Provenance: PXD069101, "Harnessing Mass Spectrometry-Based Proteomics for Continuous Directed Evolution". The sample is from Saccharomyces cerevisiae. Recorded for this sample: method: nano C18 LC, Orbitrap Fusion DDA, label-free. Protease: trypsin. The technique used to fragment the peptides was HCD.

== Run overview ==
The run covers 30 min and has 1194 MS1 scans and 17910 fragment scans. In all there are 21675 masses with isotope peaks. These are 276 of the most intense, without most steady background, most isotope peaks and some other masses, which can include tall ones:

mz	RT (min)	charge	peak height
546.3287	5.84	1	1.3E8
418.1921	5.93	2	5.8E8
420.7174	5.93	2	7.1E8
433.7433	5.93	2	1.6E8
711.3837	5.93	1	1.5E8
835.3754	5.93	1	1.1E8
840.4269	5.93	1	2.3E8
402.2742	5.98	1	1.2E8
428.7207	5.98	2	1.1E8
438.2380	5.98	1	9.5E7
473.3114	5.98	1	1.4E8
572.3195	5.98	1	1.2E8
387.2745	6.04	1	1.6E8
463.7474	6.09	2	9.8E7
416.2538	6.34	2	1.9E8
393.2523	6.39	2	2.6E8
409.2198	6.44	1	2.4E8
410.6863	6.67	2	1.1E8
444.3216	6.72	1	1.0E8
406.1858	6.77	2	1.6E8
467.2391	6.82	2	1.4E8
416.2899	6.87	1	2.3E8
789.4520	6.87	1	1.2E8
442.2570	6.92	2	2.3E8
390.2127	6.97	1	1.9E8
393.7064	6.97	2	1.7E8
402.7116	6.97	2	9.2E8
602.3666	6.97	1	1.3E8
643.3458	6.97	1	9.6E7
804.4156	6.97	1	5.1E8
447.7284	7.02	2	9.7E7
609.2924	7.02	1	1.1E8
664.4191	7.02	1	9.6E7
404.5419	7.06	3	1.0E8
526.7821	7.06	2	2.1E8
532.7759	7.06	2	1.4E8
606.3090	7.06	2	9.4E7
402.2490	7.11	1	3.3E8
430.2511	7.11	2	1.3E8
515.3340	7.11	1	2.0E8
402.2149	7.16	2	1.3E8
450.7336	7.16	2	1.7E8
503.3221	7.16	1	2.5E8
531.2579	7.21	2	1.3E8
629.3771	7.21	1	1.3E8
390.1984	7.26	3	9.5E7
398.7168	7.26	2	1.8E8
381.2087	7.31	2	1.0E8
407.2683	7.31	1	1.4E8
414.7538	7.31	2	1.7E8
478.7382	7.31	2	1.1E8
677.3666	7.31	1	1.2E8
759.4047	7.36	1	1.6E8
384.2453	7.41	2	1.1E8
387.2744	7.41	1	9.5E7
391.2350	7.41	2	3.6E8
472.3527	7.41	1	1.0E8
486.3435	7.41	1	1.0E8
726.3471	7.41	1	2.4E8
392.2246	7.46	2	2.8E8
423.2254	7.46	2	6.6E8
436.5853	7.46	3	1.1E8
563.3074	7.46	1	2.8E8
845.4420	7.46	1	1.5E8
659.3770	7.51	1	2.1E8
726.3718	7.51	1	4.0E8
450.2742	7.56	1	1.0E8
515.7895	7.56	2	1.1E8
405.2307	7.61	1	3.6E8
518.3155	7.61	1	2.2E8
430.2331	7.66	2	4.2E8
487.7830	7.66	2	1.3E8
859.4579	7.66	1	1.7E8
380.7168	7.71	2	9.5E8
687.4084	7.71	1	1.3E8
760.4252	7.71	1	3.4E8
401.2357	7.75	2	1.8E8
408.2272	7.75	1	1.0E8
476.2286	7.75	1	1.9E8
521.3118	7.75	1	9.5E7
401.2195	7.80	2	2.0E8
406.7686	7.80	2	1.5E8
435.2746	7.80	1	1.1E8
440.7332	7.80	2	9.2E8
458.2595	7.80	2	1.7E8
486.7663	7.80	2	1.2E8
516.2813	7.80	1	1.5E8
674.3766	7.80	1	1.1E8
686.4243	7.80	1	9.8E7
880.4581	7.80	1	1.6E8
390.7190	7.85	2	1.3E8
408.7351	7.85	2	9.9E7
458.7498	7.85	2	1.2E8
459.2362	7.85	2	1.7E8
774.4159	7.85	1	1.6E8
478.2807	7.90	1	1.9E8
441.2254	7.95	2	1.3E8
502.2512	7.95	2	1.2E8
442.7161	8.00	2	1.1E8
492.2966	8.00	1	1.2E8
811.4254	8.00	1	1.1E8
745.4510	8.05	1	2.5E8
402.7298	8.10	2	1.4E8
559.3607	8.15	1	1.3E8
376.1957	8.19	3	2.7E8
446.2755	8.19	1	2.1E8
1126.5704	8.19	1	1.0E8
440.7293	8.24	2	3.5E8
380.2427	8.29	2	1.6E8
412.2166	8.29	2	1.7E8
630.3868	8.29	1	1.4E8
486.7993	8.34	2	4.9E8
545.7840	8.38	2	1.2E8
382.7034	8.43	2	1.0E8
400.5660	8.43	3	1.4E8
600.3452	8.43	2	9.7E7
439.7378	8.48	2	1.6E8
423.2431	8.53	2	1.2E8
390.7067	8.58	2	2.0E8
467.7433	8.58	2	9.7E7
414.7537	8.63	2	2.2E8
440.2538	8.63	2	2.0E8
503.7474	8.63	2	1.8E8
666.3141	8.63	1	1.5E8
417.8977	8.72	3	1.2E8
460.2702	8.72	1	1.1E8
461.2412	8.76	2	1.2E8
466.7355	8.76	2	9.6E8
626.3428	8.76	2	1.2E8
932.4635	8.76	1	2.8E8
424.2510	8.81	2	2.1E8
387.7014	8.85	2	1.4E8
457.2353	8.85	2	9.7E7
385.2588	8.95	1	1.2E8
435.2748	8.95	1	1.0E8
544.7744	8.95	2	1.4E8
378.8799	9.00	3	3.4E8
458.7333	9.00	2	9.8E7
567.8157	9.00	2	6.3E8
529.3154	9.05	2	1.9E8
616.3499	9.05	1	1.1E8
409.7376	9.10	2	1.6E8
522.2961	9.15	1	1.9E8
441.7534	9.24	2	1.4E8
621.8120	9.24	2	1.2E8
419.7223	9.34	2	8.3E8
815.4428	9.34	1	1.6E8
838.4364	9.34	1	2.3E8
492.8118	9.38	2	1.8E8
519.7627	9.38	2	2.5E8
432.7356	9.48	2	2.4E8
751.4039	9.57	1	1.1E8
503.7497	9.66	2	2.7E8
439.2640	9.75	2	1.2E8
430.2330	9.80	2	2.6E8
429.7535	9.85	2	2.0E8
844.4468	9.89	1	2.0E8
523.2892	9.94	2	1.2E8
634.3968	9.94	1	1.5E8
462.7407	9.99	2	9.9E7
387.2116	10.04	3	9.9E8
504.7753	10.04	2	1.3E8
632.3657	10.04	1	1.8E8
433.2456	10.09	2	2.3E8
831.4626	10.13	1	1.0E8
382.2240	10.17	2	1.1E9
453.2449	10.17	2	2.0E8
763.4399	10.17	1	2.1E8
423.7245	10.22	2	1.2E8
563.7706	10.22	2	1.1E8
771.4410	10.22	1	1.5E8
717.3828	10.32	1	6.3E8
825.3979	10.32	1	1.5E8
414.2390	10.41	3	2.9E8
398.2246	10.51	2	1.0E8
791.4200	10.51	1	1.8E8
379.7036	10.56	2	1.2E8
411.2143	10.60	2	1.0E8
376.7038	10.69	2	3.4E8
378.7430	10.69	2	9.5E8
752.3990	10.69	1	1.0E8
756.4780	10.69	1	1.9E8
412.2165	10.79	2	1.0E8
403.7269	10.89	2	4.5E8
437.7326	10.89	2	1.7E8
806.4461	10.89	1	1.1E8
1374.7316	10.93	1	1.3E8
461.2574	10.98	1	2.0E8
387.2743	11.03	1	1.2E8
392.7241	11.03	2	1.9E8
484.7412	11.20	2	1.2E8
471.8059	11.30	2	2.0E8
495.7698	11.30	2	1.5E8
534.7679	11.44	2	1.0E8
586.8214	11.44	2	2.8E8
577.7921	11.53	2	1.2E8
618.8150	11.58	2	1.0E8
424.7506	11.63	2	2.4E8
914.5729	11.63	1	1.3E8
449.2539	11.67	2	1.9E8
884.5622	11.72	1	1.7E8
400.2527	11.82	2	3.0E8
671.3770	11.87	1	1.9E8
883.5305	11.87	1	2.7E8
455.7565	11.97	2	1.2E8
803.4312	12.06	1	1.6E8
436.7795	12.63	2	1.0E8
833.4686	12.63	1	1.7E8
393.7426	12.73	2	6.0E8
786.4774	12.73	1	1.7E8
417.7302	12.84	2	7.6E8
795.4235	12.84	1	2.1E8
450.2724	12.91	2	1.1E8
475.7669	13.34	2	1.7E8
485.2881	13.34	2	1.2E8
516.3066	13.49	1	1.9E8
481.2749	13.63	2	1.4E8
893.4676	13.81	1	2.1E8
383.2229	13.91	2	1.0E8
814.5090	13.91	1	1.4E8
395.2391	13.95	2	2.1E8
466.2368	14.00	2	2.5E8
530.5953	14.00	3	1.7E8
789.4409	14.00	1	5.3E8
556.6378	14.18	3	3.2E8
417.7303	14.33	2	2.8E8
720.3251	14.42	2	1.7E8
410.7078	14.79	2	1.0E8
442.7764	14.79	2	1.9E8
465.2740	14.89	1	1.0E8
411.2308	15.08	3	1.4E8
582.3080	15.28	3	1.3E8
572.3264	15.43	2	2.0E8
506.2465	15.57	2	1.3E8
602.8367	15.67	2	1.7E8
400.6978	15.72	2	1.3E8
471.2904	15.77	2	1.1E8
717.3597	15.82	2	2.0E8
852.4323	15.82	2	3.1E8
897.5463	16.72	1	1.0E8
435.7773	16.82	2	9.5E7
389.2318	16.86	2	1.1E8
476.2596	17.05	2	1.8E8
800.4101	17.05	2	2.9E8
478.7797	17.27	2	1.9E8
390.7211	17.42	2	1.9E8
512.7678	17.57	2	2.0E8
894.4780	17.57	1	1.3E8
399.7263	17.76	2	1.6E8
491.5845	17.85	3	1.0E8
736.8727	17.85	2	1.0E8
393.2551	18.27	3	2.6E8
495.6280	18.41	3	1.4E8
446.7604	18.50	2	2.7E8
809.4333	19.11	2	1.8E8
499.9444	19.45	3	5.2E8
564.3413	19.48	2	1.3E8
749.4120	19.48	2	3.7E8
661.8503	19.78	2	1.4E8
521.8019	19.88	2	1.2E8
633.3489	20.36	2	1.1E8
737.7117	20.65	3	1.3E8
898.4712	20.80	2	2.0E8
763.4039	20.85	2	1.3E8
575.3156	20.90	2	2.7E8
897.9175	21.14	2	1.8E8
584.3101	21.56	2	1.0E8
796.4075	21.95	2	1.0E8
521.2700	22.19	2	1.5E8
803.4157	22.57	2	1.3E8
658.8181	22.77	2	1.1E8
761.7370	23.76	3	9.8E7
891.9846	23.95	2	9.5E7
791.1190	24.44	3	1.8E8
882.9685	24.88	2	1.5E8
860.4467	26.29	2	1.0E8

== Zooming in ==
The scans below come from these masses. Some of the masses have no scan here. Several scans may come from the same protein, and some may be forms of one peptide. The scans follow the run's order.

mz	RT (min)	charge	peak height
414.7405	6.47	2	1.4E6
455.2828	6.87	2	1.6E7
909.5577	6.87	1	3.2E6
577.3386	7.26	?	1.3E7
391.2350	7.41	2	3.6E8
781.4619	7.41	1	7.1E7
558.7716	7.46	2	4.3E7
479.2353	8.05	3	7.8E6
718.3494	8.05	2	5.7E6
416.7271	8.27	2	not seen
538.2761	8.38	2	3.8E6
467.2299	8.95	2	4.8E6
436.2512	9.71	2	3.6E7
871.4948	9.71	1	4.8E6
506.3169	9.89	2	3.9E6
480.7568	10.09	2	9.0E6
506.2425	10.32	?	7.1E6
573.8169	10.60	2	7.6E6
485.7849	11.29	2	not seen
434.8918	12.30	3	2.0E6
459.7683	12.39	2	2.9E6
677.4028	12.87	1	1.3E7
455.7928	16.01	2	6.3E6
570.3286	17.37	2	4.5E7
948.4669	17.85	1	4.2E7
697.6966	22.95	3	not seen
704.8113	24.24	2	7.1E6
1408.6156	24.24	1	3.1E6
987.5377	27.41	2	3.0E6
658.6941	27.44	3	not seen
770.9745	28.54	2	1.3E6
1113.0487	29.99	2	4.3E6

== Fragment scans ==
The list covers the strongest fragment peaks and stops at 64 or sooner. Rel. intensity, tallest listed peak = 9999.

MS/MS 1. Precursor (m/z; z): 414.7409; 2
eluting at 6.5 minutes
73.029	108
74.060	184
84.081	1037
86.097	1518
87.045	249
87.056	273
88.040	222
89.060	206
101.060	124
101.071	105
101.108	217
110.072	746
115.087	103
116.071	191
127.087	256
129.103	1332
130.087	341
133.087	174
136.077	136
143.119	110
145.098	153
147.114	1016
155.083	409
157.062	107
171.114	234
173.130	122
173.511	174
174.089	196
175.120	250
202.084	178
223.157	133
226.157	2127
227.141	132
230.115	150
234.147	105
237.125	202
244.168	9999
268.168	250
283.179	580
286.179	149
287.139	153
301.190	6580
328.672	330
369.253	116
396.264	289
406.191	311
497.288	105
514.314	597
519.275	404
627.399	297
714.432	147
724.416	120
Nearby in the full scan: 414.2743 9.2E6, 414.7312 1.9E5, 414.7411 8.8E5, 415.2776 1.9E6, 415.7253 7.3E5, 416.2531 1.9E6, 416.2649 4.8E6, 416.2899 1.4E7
Potential peptides:
#1 NSINRPK (prob. 0.99)
From: Ribosome biogenesis protein ALB1 (ALB1, P47019)
Fragment annotation: K-NH3 immonium 84.081, L/I immonium 86.097, a1 87.056, K immonium 101.108, y1-H2O 129.103, y1-NH3 130.087, y1 147.114, a2 174.089, b2 202.084, y2-H2O 226.157, y2-NH3 227.141, y2 244.168, y4-NH3 497.288, y4 514.314, y5 627.399, y6 714.432

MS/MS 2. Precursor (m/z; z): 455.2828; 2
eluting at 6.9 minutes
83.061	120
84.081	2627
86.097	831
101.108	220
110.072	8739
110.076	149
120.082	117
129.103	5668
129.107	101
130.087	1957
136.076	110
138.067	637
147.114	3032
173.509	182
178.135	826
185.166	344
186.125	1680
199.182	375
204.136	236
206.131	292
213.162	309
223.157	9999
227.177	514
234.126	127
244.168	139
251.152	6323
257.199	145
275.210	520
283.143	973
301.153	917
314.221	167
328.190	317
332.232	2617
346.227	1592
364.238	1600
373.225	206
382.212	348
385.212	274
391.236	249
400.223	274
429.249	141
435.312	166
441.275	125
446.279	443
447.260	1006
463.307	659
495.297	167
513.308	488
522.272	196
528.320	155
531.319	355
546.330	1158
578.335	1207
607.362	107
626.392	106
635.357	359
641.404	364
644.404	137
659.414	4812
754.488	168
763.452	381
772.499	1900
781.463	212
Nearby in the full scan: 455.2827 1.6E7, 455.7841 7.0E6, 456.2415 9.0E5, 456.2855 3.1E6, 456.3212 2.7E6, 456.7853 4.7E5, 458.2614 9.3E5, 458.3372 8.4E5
Potential peptides:
#1 HIIVDGKK (prob. 0.99)
From: Glyceraldehyde-3-phosphate dehydrogenase 3 (TDH3, P00359)
Fragment annotation: K-NH3 immonium 84.081, L/I immonium 86.097, K immonium 101.108, H immonium 110.072, y1-H2O 129.103, y1-NH3 130.087, y1 147.114, internal IV-CO 185.166, internal GK 186.125, internal II-CO 199.182, internal IV 213.162, a2 223.157, internal II 227.177, b2 251.152, y2-H2O 257.199, y2 275.210, internal DGK 301.153, y3-H2O 314.221, internal IVD 328.190, y3 332.232, b3-H2O 346.227, b3 364.238, b7-H2O++ 373.225, internal IVDG 385.212, internal VDGK 400.223, y4-H2O 429.249, a4 435.312, internal IIVD 441.275, prec-H2O++ 446.279, y4 447.260, b4 463.307, y5-H2O 528.320, y5 546.330, b5 578.335, a6 607.362, b6 635.357, y6-H2O 641.404, y6 659.414, y7-H2O 754.488, b7 763.452, y7 772.499

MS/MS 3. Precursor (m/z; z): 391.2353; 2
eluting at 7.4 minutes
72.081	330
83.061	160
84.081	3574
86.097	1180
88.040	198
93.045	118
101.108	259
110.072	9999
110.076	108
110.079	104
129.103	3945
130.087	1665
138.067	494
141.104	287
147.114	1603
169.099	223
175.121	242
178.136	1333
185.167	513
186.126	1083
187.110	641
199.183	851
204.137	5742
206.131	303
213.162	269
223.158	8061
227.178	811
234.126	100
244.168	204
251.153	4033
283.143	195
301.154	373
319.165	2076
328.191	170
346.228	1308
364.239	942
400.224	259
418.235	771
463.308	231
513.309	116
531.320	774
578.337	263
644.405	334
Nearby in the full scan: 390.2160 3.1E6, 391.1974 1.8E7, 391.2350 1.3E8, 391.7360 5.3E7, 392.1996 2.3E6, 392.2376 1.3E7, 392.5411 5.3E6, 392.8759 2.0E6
Against scan 2, this peptide measures about 128.10 Da lighter. The peaks in common include scan 2's b2, b3, b4, b5 and y1. Moved by the same mass: scan 2's y3 to 204.137 (y2 here), y4 to 319.165 (y3 here), y5 to 418.235 (y4 here), y6 to 531.320 (y5 here), y7 to 644.405 (y6 here).
Potential peptides:
#1 HIIVDGK (prob. 0.99)
From: Glyceraldehyde-3-phosphate dehydrogenase 3 (TDH3, P00359)
Fragment annotation: V immonium 72.081, K-NH3 immonium 84.081, L/I immonium 86.097, D immonium 88.040, K immonium 101.108, H immonium 110.072, y1-H2O 129.103, y1-NH3 130.087, y1 147.114, internal IV-CO 185.167, y2-H2O 186.126, y2-NH3 187.110, internal II-CO 199.183, y2 204.137, internal IV 213.162, a2 223.158, internal II 227.178, b2 251.153, y3-H2O 301.154, y3 319.165, internal IVD 328.191, b3-H2O 346.228, b3 364.239, y4-H2O 400.224, y4 418.235, b4 463.308, y5-H2O 513.309, y5 531.320, b5 578.337, y6 644.405

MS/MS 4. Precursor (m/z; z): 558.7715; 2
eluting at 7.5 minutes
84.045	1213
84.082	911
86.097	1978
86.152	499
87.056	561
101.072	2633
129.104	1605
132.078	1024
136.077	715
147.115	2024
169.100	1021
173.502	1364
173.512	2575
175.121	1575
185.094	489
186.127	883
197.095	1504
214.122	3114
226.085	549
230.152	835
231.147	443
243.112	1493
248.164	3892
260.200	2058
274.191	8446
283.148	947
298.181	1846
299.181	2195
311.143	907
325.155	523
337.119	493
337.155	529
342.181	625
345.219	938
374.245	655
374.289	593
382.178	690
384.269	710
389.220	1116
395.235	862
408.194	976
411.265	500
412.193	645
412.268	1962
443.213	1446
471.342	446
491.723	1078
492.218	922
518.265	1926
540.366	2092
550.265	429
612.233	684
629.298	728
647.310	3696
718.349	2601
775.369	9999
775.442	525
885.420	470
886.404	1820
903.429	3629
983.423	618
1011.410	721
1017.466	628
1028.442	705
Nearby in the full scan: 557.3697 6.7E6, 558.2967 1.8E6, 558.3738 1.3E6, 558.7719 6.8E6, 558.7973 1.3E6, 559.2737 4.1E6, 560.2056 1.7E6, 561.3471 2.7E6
Potential peptides:
#1 VNQGAEEDVR (prob. 0.99)
From: Phospho-2-dehydro-3-deoxyheptonate aldolase, tyrosine-inhibited (ARO4, P32449)
Fragment annotation: E-H2O immonium 84.045, N immonium 87.056, Q immonium 101.072, y1 175.121, a2 186.127, b2-NH3 197.095, b2 214.122, internal NQ 243.112, y2 274.191, b3-NH3 325.155, b3 342.181, b4-NH3 382.178, y3 389.220, y8-H2O++ 443.213, y4 518.265, prec-NH3++ 550.265, y5-H2O 629.298, y5 647.310, y6 718.349, y7 775.369, y8-H2O 885.420, y8-NH3 886.404, y8 903.429, y9 1017.466

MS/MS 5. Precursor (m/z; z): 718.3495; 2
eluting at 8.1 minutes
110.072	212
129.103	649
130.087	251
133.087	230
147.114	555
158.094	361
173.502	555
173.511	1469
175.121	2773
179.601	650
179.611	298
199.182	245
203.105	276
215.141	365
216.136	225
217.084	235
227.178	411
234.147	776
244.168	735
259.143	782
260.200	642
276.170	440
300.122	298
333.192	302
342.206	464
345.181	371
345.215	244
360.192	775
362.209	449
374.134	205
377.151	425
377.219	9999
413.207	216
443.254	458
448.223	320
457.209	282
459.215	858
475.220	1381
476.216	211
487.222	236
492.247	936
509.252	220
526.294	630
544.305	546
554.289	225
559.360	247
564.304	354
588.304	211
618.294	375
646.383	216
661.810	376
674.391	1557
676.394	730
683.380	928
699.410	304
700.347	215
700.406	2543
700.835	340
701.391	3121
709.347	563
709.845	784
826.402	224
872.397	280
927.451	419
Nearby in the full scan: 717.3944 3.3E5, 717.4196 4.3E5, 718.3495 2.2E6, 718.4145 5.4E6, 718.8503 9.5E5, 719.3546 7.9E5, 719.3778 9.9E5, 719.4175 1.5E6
Potential peptides:
#1 LSGNHTFDTTQSK (prob. 0.90)
From: Hexokinase-1 (HXK1, P04806)
Fragment annotation: H immonium 110.072, y1-H2O 129.103, y1-NH3 130.087, y1 147.114, y2-H2O 216.136, y2 234.147, y3-NH3 345.181, y3 362.209, b5 509.252, y5 564.304, y11++ 618.294, y12++ 661.810, prec-H2O++ 709.347, prec-H2O++ isotope 709.845, y7 826.402, b8 872.397, y8 927.451

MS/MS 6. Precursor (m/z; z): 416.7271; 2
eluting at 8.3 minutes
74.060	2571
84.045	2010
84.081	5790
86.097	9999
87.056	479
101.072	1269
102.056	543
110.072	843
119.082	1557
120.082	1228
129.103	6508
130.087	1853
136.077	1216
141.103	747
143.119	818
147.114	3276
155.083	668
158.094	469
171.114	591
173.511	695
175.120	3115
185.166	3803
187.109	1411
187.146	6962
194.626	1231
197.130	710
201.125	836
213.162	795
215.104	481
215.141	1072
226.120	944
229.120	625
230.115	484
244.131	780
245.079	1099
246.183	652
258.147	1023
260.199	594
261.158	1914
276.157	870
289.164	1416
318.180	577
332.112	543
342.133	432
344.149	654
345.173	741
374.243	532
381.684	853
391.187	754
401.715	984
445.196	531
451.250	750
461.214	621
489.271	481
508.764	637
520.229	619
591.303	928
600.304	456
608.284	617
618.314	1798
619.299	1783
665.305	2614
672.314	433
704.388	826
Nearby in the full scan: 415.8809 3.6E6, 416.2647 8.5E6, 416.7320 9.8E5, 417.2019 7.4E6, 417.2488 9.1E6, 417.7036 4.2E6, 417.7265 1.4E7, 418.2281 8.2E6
Potential peptides:
#1 TIEDINK (prob. 0.65)
#2 TIEVENK (prob. 0.25)
Another sequence also explains some of the peaks.
From: Dihydroorotase (URA4, P20051), if the peptide is right
Fragment annotation, taking the likeliest candidate: a1 74.060, E-H2O immonium 84.045, K-NH3 immonium 84.081, L/I immonium 86.097, N immonium 87.056, E immonium 102.056, y1-H2O 129.103, y1-NH3 130.087, y1 147.114, a2 187.146, b2-H2O 197.130, b2 215.141, y2-NH3 244.131, y2 261.158, y3 374.243, y4 489.271, y5-H2O 600.304, y5 618.314
Likely also present: APGFGDNR/2 at m/z 417.20, with y1 175.120, b3 226.120, y2 289.164, y4 461.214, y5 608.284, y6 665.305

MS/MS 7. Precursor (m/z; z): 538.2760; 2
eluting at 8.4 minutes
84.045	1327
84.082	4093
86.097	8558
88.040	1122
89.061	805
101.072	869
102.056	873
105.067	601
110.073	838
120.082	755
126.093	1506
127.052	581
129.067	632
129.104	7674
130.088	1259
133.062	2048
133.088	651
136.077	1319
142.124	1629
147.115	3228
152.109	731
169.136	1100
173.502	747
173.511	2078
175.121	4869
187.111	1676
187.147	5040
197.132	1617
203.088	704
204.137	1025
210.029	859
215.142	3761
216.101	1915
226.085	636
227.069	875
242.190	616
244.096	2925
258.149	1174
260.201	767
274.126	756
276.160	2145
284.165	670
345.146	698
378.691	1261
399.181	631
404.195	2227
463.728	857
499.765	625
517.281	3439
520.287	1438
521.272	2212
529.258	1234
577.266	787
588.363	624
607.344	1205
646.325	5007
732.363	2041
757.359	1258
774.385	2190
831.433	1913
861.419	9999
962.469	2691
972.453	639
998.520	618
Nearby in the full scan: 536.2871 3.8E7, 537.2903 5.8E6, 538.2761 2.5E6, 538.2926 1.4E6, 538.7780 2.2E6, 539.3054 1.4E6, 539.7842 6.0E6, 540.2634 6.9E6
Potential peptides:
#1 LTSQEINDR (prob. 0.99)
From: Proteasome subunit alpha type-2 (PRE8, P23639)
Fragment annotation: E-H2O immonium 84.045, L/I immonium 86.097, D immonium 88.040, Q immonium 101.072, E immonium 102.056, y1 175.121, a2 187.147, b2-H2O 197.132, b2 215.142, internal SQ 216.101, b3-H2O 284.165, internal SQE 345.146, y6-H2O++ 378.691, y3 404.195, y4 517.281, y5 646.325, y6-NH3 757.359, y6 774.385, y7 861.419, y8 962.469

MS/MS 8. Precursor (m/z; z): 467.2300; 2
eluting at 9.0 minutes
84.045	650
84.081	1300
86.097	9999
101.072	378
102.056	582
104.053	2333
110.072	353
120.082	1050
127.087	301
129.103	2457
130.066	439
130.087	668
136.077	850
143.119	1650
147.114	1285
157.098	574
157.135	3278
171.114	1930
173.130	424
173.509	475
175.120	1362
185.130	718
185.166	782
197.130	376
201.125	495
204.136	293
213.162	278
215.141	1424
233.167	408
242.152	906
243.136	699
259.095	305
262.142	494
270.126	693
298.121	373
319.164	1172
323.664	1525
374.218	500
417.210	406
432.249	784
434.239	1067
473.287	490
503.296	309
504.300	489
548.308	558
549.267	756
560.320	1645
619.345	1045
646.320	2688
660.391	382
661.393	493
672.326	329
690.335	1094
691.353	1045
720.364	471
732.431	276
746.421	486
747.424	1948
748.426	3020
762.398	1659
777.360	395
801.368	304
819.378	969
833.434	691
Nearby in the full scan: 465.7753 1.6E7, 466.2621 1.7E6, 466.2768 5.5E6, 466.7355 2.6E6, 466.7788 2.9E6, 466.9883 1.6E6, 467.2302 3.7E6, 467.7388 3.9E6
Potential peptides:
#1 GVMPDGTTR (prob. 0.99)
From: S-(hydroxymethyl)glutathione dehydrogenase (SFA1, P32771)
Fragment annotation: M immonium 104.053, a2 129.103, b2 157.098, y1 175.120, b3-H2O 270.126, y6++ 323.664, y4-NH3 417.210, y4 434.239, y5 549.267, y6 646.320, y7 777.360

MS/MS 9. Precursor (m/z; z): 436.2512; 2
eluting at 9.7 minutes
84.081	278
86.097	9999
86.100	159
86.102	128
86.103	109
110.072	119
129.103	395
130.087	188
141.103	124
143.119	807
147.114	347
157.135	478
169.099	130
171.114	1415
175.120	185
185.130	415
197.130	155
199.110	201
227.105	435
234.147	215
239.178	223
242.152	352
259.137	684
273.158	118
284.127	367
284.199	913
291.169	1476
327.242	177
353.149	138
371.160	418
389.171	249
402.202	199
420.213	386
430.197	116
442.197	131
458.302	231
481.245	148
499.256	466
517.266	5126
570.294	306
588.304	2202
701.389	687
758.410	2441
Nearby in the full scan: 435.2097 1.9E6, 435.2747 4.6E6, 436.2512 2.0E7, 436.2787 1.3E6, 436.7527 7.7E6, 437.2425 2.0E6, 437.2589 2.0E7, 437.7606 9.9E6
Potential peptides:
#1 LGLAPEGSK (prob. 0.99)
From: Sterol 24-C-methyltransferase ERG6 (ERG6, P25087)
Fragment annotation: K-NH3 immonium 84.081, L/I immonium 86.097, y1-H2O 129.103, y1-NH3 130.087, internal AP-CO 141.103, a2 143.119, y1 147.114, internal LA-CO 157.135, internal AP 169.099, b2 171.114, internal LA 185.130, internal PE-CO 199.110, internal PE 227.105, y2 234.147, internal GLA 242.152, y5++ 259.137, y3-H2O 273.158, internal PEG 284.127, b3 284.199, y3 291.169, internal PEGS 371.160, y4-H2O 402.202, y4 420.213, y5-H2O 499.256, y5 517.266, y6-H2O 570.294, y6 588.304, y7 701.389, y8 758.410

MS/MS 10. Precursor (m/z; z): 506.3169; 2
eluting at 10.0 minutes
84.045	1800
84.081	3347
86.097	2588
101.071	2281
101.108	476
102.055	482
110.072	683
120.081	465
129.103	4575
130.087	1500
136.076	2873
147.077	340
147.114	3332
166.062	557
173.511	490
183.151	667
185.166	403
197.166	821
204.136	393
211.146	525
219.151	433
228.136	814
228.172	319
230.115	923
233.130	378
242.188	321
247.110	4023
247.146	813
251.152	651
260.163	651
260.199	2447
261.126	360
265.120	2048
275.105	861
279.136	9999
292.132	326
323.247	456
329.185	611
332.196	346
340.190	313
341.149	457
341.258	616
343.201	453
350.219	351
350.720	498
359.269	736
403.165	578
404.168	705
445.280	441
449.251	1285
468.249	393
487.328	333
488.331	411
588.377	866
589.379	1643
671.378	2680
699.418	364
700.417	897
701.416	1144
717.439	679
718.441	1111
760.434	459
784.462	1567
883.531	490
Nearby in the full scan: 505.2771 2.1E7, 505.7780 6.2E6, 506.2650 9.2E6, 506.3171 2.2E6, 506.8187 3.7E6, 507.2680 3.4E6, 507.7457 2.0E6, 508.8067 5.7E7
Potential peptides:
#1 KVLPELQGK (prob. 0.99)
From: Glyceraldehyde-3-phosphate dehydrogenase 3 (TDH3, P00359) (or a close relative)
Fragment annotation: E-H2O immonium 84.045, K-NH3 immonium 84.081, L/I immonium 86.097, Q immonium 101.071, a1 101.108, E immonium 102.055, y1-H2O 129.103, y1-NH3 130.087, y1 147.114, y2 204.136, b2-NH3 211.146, b2 228.172, b3-H2O 323.247, y3 332.196, internal LPE 340.190, b3 341.258, y4 445.280, internal PELQ 468.249, y6 671.378, y7 784.462, y8 883.531

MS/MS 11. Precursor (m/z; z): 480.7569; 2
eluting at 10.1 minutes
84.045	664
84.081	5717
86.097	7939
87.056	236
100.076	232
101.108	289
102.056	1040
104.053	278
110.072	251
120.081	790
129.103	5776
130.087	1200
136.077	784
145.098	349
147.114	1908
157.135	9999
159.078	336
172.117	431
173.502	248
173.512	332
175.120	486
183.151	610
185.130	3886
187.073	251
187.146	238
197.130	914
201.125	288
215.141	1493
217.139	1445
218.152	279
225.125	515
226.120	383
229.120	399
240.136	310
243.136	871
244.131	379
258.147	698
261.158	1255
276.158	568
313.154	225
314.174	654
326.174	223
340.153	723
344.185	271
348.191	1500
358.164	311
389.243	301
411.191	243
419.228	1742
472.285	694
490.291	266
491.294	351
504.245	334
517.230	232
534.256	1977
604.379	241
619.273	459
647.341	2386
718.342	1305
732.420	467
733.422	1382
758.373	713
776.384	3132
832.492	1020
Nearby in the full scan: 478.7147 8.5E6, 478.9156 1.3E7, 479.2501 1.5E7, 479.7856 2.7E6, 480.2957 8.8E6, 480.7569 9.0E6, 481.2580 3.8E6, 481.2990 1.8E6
Potential peptides:
#1 ALELDASNK (prob. 0.99)
From: Heat shock protein STI1 (STI1, P15705)
Fragment annotation: E-H2O immonium 84.045, K-NH3 immonium 84.081, L/I immonium 86.097, N immonium 87.056, K immonium 101.108, E immonium 102.056, y1-H2O 129.103, y1-NH3 130.087, y1 147.114, a2 157.135, internal AS 159.078, b2 185.130, internal DA 187.073, internal LD-CO 201.125, internal LE-CO 215.141, internal LE-H2O 225.125, internal LD 229.120, internal LE 243.136, y2-NH3 244.131, y2 261.158, b3 314.174, internal ELD-H2O 340.153, y3 348.191, internal ELD 358.164, y4 419.228, y5-NH3 517.230, y5 534.256, y6 647.341, y7-H2O 758.373, y7 776.384

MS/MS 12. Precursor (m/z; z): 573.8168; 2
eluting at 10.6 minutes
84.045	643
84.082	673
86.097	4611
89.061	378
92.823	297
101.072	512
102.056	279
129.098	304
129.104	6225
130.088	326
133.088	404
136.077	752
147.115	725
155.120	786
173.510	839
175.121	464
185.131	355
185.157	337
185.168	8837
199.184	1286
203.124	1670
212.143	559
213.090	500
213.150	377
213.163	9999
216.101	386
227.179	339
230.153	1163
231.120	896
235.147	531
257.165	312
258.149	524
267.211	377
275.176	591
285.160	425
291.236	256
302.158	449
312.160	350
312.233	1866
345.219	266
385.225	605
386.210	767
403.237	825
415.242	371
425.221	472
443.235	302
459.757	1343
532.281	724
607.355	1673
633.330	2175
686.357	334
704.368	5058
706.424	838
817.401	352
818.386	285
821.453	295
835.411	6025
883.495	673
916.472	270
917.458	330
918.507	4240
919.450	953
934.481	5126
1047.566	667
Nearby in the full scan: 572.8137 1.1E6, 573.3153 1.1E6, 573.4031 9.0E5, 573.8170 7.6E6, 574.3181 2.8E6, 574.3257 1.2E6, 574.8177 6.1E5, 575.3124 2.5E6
Potential peptides:
#1 VLVMATEQQK (prob. 0.99)
From: T-complex protein 1 subunit theta (CCT8, P47079)
Fragment annotation: E-H2O immonium 84.045, K-NH3 immonium 84.082, L/I immonium 86.097, Q immonium 101.072, E immonium 102.056, y1-H2O 129.104, y1-NH3 130.088, y1 147.115, a2 185.168, internal VM-CO 203.124, b2 213.163, internal VM 231.120, y2-H2O 257.165, y2-NH3 258.149, y2 275.176, internal VMA 302.158, b3 312.233, y3-H2O 385.225, y3-NH3 386.210, y3 403.237, internal LVMA 415.242, y4 532.281, y5 633.330, y6-H2O 686.357, y6 704.368, y7-H2O 817.401, y7-NH3 818.386, y7 835.411, y8-H2O 916.472, y8-NH3 917.458, y8 934.481, y9 1047.566

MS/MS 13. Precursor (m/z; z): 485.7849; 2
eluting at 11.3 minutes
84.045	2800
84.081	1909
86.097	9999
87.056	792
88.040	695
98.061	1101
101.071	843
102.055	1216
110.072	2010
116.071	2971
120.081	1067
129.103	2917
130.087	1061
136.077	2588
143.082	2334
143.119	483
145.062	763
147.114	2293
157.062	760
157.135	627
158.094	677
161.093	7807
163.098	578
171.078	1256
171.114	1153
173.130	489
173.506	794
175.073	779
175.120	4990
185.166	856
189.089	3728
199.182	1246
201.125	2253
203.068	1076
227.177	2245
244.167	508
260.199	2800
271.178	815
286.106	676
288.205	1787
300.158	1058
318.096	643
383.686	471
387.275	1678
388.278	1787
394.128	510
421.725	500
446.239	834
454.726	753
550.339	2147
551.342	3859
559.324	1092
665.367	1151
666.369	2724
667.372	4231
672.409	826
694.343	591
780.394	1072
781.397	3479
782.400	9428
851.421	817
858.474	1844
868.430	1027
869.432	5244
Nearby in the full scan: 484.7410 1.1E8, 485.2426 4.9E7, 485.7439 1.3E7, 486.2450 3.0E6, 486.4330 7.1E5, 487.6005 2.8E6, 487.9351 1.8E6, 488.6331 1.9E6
Potential peptides: unknown

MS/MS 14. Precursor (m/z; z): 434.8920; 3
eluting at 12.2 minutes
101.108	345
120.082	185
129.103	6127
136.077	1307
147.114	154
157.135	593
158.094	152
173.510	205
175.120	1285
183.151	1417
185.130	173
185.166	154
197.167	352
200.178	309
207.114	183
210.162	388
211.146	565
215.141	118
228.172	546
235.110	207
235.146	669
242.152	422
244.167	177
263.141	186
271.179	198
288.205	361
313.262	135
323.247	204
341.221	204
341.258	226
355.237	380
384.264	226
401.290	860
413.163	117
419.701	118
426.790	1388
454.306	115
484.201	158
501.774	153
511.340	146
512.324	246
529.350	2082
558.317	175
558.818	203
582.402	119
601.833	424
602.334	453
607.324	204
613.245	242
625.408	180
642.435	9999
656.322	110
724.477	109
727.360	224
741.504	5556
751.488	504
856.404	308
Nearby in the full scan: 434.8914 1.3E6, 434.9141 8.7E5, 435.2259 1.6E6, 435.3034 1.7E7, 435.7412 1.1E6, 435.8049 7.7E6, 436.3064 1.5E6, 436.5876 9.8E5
Potential peptides:
#1 VYAIEATCHAPK (prob. 0.75)
From: Sterol 24-C-methyltransferase ERG6 (ERG6, P25087), if the peptide is right
Fragment annotation: K immonium 101.108, y1-H2O 129.103, Y immonium 136.077, y1 147.114, a2 235.146, y2 244.167, b2 263.141, y8-H2O++ 419.701, y6 656.322, y7 727.360, y8 856.404

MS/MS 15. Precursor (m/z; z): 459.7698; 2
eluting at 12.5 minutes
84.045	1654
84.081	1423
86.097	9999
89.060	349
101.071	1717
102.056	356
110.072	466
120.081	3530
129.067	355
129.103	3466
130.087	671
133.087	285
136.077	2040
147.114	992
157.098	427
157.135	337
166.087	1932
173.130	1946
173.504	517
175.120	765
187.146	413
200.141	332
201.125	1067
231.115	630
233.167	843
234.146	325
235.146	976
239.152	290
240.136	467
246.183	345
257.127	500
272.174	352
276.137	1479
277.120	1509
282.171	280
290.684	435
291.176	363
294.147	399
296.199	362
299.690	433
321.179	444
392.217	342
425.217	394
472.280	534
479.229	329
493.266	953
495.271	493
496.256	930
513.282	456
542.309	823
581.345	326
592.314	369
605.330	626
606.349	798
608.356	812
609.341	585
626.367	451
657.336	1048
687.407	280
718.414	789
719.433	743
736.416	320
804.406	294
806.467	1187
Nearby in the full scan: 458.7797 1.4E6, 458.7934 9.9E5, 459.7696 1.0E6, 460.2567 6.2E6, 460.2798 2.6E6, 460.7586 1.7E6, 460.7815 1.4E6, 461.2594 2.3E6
Potential peptides:
#1 SIIEVTTR (prob. 0.50)
#2 VTIDTITR (prob. 0.25)
Another sequence also explains some of the peaks.
From: DNA damage tolerance protein RHC31 (AOS1, Q06624), if the peptide is right
Fragment annotation, taking the likeliest candidate: E-H2O immonium 84.045, L/I immonium 86.097, E immonium 102.056, a2 173.130, y1 175.120, b2 201.125, b3-H2O 296.199, y5 605.330, y6 718.414

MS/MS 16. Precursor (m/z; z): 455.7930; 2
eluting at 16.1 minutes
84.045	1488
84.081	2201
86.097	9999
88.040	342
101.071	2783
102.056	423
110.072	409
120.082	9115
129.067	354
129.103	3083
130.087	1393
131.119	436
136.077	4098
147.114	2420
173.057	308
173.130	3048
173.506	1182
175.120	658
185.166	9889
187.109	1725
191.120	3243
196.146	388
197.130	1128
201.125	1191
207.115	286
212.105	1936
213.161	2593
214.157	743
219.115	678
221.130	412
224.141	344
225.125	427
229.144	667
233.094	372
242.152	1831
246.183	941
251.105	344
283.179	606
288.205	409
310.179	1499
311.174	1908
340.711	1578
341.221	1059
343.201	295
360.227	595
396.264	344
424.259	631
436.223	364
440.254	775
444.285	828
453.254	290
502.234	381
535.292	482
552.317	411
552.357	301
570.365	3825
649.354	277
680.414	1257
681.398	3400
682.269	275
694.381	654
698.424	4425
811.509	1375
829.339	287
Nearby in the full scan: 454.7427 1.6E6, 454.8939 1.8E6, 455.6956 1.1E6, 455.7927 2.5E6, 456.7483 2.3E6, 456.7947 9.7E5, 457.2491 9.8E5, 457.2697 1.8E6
Potential peptides:
#1 VLQLPNVK (prob. 0.99)
From: Thiamine thiazole synthase (THI4, P32318)
Fragment annotation: Q-NH3 immonium 84.045, K-NH3 immonium 84.081, L/I immonium 86.097, Q immonium 101.071, y1-H2O 129.103, y1-NH3 130.087, y1 147.114, a2 185.166, internal PN 212.105, b2 213.161, internal LQ-CO 214.157, y4++ 229.144, internal LQ 242.152, y2 246.183, internal PNV 311.174, b3 341.221, y3-NH3 343.201, y3 360.227, internal LPNV 424.259, y4-NH3 440.254, y5 570.365, y6-NH3 681.398, y6 698.424, y7 811.509

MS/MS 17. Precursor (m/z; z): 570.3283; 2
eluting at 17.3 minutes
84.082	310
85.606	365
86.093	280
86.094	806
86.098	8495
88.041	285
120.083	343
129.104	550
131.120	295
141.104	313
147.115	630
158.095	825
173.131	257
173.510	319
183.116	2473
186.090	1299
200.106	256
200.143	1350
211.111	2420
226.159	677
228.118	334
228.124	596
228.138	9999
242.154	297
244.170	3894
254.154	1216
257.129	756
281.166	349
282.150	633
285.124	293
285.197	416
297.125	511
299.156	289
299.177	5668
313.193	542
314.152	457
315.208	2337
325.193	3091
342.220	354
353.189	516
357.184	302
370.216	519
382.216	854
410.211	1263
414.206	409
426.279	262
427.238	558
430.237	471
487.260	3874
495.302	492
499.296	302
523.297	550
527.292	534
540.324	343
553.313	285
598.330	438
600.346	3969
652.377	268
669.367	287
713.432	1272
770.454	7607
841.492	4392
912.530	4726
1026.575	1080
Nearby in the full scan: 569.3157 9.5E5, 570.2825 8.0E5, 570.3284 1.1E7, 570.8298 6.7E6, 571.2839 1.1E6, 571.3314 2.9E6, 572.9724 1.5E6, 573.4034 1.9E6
Potential peptides:
#1 LNAAGLIGDAPK (prob. 0.99)
From: D-2-hydroxyglutarate--pyruvate transhydrogenase DLD3 (DLD3, P39976)
Fragment annotation: K-NH3 immonium 84.082, L/I immonium 86.098, D immonium 88.041, y1-H2O 129.104, y1 147.115, internal NA-CO 158.095, internal NA 186.090, internal AAG 200.106, a2 200.143, b2-NH3 211.111, y2-H2O 226.159, b2 228.138, internal AGL 242.154, y2 244.170, internal NAA 257.129, b3-H2O 281.166, b3-NH3 282.150, b3 299.177, internal AAGL 313.193, internal NAAG 314.152, y3 315.208, a4 342.220, b4-NH3 353.189, internal IGDA 357.184, b4 370.216, b5-NH3 410.211, b5 427.238, y4 430.237, y5 487.260, b6-NH3 523.297, b6 540.324, y6 600.346, y7 713.432, y8 770.454, y9 841.492, y10 912.530, y11 1026.575

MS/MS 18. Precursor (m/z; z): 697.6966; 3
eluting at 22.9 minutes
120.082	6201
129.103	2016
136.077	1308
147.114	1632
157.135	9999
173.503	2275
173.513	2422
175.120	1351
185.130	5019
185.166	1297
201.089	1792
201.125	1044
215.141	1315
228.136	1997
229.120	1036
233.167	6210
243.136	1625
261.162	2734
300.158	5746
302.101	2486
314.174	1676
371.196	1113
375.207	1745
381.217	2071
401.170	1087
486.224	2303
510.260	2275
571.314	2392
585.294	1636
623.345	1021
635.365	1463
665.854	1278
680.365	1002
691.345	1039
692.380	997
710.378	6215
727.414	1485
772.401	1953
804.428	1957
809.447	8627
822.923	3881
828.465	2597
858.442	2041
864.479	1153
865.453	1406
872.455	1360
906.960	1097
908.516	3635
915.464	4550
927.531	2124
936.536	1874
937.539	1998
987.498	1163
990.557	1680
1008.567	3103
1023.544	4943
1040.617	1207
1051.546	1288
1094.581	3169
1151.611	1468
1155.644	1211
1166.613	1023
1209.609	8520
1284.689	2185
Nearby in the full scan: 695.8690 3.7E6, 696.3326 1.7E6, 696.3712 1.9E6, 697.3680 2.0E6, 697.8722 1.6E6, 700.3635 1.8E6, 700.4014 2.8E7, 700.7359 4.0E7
Potential peptides:
#1 LFNATC(+57.02)VEDLVTRPPTEK with an M+1 precursor (prob. 0.99)
From: Thiamine thiazole synthase (THI4, P32318)
Fragment annotation: F immonium 120.082, y1-H2O 129.103, y1 147.114, y4-NH3++ 229.120, a2 233.167, b2 261.162, b3 375.207, y5 571.314, y12++ 692.380, y6 727.414, y13++ 772.401, y14++ 822.923, y7 828.465, y15++ 858.442, y16++ 915.464, y8 927.531, y9 1040.617, y10 1155.644, y11 1284.689

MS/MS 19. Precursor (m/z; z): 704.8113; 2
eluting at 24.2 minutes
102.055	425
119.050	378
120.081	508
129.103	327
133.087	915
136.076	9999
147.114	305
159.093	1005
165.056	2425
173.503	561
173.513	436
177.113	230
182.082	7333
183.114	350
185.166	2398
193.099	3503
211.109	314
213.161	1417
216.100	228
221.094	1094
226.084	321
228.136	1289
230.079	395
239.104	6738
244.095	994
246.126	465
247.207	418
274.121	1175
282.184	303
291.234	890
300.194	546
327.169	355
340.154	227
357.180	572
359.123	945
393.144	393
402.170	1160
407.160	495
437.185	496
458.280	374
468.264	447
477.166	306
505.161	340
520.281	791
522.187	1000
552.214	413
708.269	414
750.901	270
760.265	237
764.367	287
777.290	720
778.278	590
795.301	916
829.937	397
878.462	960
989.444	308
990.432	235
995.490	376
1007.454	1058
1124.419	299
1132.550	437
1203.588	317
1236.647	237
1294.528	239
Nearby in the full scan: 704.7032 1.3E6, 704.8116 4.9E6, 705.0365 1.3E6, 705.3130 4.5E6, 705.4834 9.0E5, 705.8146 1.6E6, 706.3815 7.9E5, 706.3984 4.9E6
Potential peptides:
#1 LVSWYDNEYGY (prob. 0.99)
From: Glyceraldehyde-3-phosphate dehydrogenase 3 (TDH3, P00359) (or a close relative)
Fragment annotation: E immonium 102.055, Y immonium 136.076, W immonium 159.093, y1 182.082, a2 185.166, b2 213.161, internal NE-CO 216.100, y2-H2O 221.094, internal NE-H2O 226.084, internal DN 230.079, y2 239.104, internal NE 244.095, internal SW-CO 246.126, internal SW 274.121, b3-H2O 282.184, b3 300.194, internal DNE 359.123, internal YDN 393.144, y3 402.170, internal NEY 407.160, internal SWY 437.185, b4-H2O 468.264, internal YDNE 522.187, internal SWYD 552.214, b6 764.367, b8-H2O 989.444, b8-NH3 990.432, b8 1007.454

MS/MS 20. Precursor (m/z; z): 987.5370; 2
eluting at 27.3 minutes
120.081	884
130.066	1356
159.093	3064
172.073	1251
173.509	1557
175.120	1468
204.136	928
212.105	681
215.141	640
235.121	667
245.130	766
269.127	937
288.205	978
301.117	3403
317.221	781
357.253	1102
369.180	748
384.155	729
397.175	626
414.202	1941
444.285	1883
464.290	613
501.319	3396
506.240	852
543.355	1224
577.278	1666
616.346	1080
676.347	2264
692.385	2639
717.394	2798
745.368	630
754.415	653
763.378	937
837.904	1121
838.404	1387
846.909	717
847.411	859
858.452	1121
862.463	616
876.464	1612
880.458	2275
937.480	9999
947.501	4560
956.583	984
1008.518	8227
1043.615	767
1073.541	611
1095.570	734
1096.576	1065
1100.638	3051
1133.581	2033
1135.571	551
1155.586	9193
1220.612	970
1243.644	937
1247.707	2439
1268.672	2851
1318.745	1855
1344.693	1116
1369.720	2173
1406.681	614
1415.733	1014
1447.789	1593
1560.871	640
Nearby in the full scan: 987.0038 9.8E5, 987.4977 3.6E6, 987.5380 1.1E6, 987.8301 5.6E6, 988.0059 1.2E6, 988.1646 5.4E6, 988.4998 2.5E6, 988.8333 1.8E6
Potential peptides:
#1 NGELLEAFGSGTAAIVSPIK (prob. 0.99)
From: Branched-chain-amino-acid aminotransferase, cytosolic (BAT2, P47176)
Fragment annotation: F immonium 120.081, b2 172.073, b3 301.117, y3 357.253, b4-NH3 397.175, b4 414.202, y4 444.285, y5 543.355, y10 956.583, y11 1043.615, y12 1100.638, y13 1247.707, y14 1318.745, y15 1447.789, y16 1560.871
Likely also present: ISTEGAATFFGAQPMFLGK/2 at m/z 987.00, with y2 204.136, y3 317.221, y4 464.290, y6 692.385, y10 1095.570

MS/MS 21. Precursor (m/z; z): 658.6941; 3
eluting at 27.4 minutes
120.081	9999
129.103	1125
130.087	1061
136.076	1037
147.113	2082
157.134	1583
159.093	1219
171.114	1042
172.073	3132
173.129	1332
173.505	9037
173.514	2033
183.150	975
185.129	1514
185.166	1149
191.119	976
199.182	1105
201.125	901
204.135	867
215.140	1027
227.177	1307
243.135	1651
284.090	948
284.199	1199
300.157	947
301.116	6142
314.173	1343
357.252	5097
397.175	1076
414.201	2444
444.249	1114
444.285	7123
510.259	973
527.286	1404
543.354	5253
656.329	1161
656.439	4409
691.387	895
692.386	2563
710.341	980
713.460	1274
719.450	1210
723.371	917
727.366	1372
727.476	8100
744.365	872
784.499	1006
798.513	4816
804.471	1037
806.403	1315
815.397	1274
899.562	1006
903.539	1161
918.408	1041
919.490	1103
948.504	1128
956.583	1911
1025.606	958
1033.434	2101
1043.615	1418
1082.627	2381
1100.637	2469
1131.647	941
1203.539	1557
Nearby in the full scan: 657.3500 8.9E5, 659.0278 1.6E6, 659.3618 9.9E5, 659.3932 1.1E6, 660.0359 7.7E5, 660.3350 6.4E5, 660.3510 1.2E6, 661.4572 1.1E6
The same neutral mass as scan 20, at another charge and at about the same time. Recurring here: scan 20's b3, b4, y3, y4, y5, y10, y11 and y12.
Potential peptides:
#1 NGELLEAFGSGTAAIVSPIK (prob. 0.99)
From: Branched-chain-amino-acid aminotransferase, cytosolic (BAT2, P47176)
Fragment annotation: F immonium 120.081, y1-H2O 129.103, y1-NH3 130.087, y1 147.113, internal AI-CO 157.134, b2 172.073, internal AI 185.129, internal LL-CO 199.182, internal EL-CO 215.140, internal LL 227.177, internal EL 243.135, b3-NH3 284.090, internal AIV 284.199, internal GEL 300.157, b3 301.116, internal LEA 314.173, y3 357.252, b4-NH3 397.175, b4 414.201, y4 444.285, b5-NH3 510.259, b5 527.286, y5 543.354, b6 656.329, y6 656.439, b7-NH3 710.341, b7 727.366, y7 727.476, y8 798.513, y9 899.562, y10 956.583, y11-H2O 1025.606, y11 1043.615, y12-H2O 1082.627, y12 1100.637

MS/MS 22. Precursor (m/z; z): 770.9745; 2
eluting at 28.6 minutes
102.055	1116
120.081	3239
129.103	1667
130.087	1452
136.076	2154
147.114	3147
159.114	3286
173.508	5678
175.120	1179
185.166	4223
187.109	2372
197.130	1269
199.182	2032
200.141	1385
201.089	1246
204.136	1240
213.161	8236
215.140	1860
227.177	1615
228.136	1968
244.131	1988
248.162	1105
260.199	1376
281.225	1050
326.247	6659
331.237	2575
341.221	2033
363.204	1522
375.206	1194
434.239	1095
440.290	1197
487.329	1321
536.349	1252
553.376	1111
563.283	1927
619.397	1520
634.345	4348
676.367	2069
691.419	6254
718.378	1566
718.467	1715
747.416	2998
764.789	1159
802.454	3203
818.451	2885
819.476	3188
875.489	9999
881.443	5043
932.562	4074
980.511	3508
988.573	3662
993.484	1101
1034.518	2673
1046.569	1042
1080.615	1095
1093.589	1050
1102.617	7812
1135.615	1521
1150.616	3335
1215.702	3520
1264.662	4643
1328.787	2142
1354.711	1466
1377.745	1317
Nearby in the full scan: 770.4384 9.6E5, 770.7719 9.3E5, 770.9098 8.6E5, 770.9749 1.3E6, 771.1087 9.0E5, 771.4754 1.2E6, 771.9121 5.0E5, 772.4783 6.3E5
Potential peptides:
#1 VLLINLGAIGSEITK (prob. 0.99)
From: DNA damage tolerance protein RHC31 (AOS1, Q06624)
Fragment annotation: E immonium 102.055, y1-H2O 129.103, y1-NH3 130.087, y1 147.114, a2 185.166, b2 213.161, y2 248.162, b3 326.247, internal LIN 341.221, b5-NH3 536.349, b5 553.376, y6 634.345, y9 875.489, y10 988.573, y11 1102.617, y12 1215.702, y13 1328.787

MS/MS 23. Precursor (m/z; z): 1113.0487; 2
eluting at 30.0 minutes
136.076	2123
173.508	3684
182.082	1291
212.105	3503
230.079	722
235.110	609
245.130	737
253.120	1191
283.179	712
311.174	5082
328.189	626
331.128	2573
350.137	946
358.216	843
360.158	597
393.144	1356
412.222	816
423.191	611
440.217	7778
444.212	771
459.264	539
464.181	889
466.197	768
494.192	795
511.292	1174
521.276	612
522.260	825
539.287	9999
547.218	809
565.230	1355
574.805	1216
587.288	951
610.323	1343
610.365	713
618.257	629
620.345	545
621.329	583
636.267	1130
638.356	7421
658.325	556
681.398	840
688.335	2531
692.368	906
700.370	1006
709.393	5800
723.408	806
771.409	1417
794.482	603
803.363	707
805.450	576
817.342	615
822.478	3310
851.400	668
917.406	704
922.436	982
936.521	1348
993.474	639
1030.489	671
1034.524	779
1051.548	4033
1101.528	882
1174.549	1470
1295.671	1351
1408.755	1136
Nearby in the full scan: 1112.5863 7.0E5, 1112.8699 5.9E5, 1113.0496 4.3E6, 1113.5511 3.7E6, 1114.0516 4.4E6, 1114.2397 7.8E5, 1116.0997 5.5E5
Potential peptides: no confident match

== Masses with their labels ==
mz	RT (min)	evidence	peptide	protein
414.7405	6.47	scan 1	NSINRPK	ALB1
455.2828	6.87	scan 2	HIIVDGKK	TDH3
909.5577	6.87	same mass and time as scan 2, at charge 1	HIIVDGKK	TDH3
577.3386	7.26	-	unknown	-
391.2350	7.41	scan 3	HIIVDGK	TDH3
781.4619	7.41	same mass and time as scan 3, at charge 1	HIIVDGK	TDH3
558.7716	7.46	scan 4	VNQGAEEDVR	ARO4
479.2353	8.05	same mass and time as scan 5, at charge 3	LSGNHTFDTTQSK	HXK1
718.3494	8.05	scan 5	LSGNHTFDTTQSK	HXK1
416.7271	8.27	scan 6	TIEDINK (uncertain)	URA4, if the peptide is right
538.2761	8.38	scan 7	LTSQEINDR	PRE8
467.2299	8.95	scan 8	GVMPDGTTR	SFA1
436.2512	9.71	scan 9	LGLAPEGSK	ERG6
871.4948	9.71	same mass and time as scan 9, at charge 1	LGLAPEGSK	ERG6
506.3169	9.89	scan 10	KVLPELQGK	TDH3 (or a close relative)
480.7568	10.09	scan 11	ALELDASNK	STI1
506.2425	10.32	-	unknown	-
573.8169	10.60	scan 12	VLVMATEQQK	CCT8
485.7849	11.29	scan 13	unknown	-
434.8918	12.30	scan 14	VYAIEATCHAPK (uncertain)	ERG6, if the peptide is right
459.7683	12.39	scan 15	SIIEVTTR (only a guess)	AOS1, if the peptide is right
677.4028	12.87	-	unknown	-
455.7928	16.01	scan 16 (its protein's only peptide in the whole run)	VLQLPNVK	THI4 (rests on one peptide)
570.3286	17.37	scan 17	LNAAGLIGDAPK	DLD3
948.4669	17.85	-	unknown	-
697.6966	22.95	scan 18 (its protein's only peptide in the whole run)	LFNATC(+57.02)VEDLVTRPPTEK with an M+1 precursor	THI4 (rests on one peptide)
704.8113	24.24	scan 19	LVSWYDNEYGY	TDH3 (or a close relative)
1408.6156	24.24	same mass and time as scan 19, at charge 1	LVSWYDNEYGY	TDH3 (or a close relative)
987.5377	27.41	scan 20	NGELLEAFGSGTAAIVSPIK	BAT2
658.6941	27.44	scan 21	NGELLEAFGSGTAAIVSPIK	BAT2
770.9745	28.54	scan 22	VLLINLGAIGSEITK	AOS1
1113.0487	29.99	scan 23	unknown	-

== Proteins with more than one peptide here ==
- Scans 2, 3, 10 and 19: 4 peptides of Glyceraldehyde-3-phosphate dehydrogenase 3 (TDH3, P00359). These scans cover residues 64-71, 217-225 and 308-318 of its 332 residues. 2 of the peptides could also come from a close relative.
- Scans 16 and 18: 2 peptides of Thiamine thiazole synthase (THI4, P32318). These scans cover residues 156-181 of its 326 residues.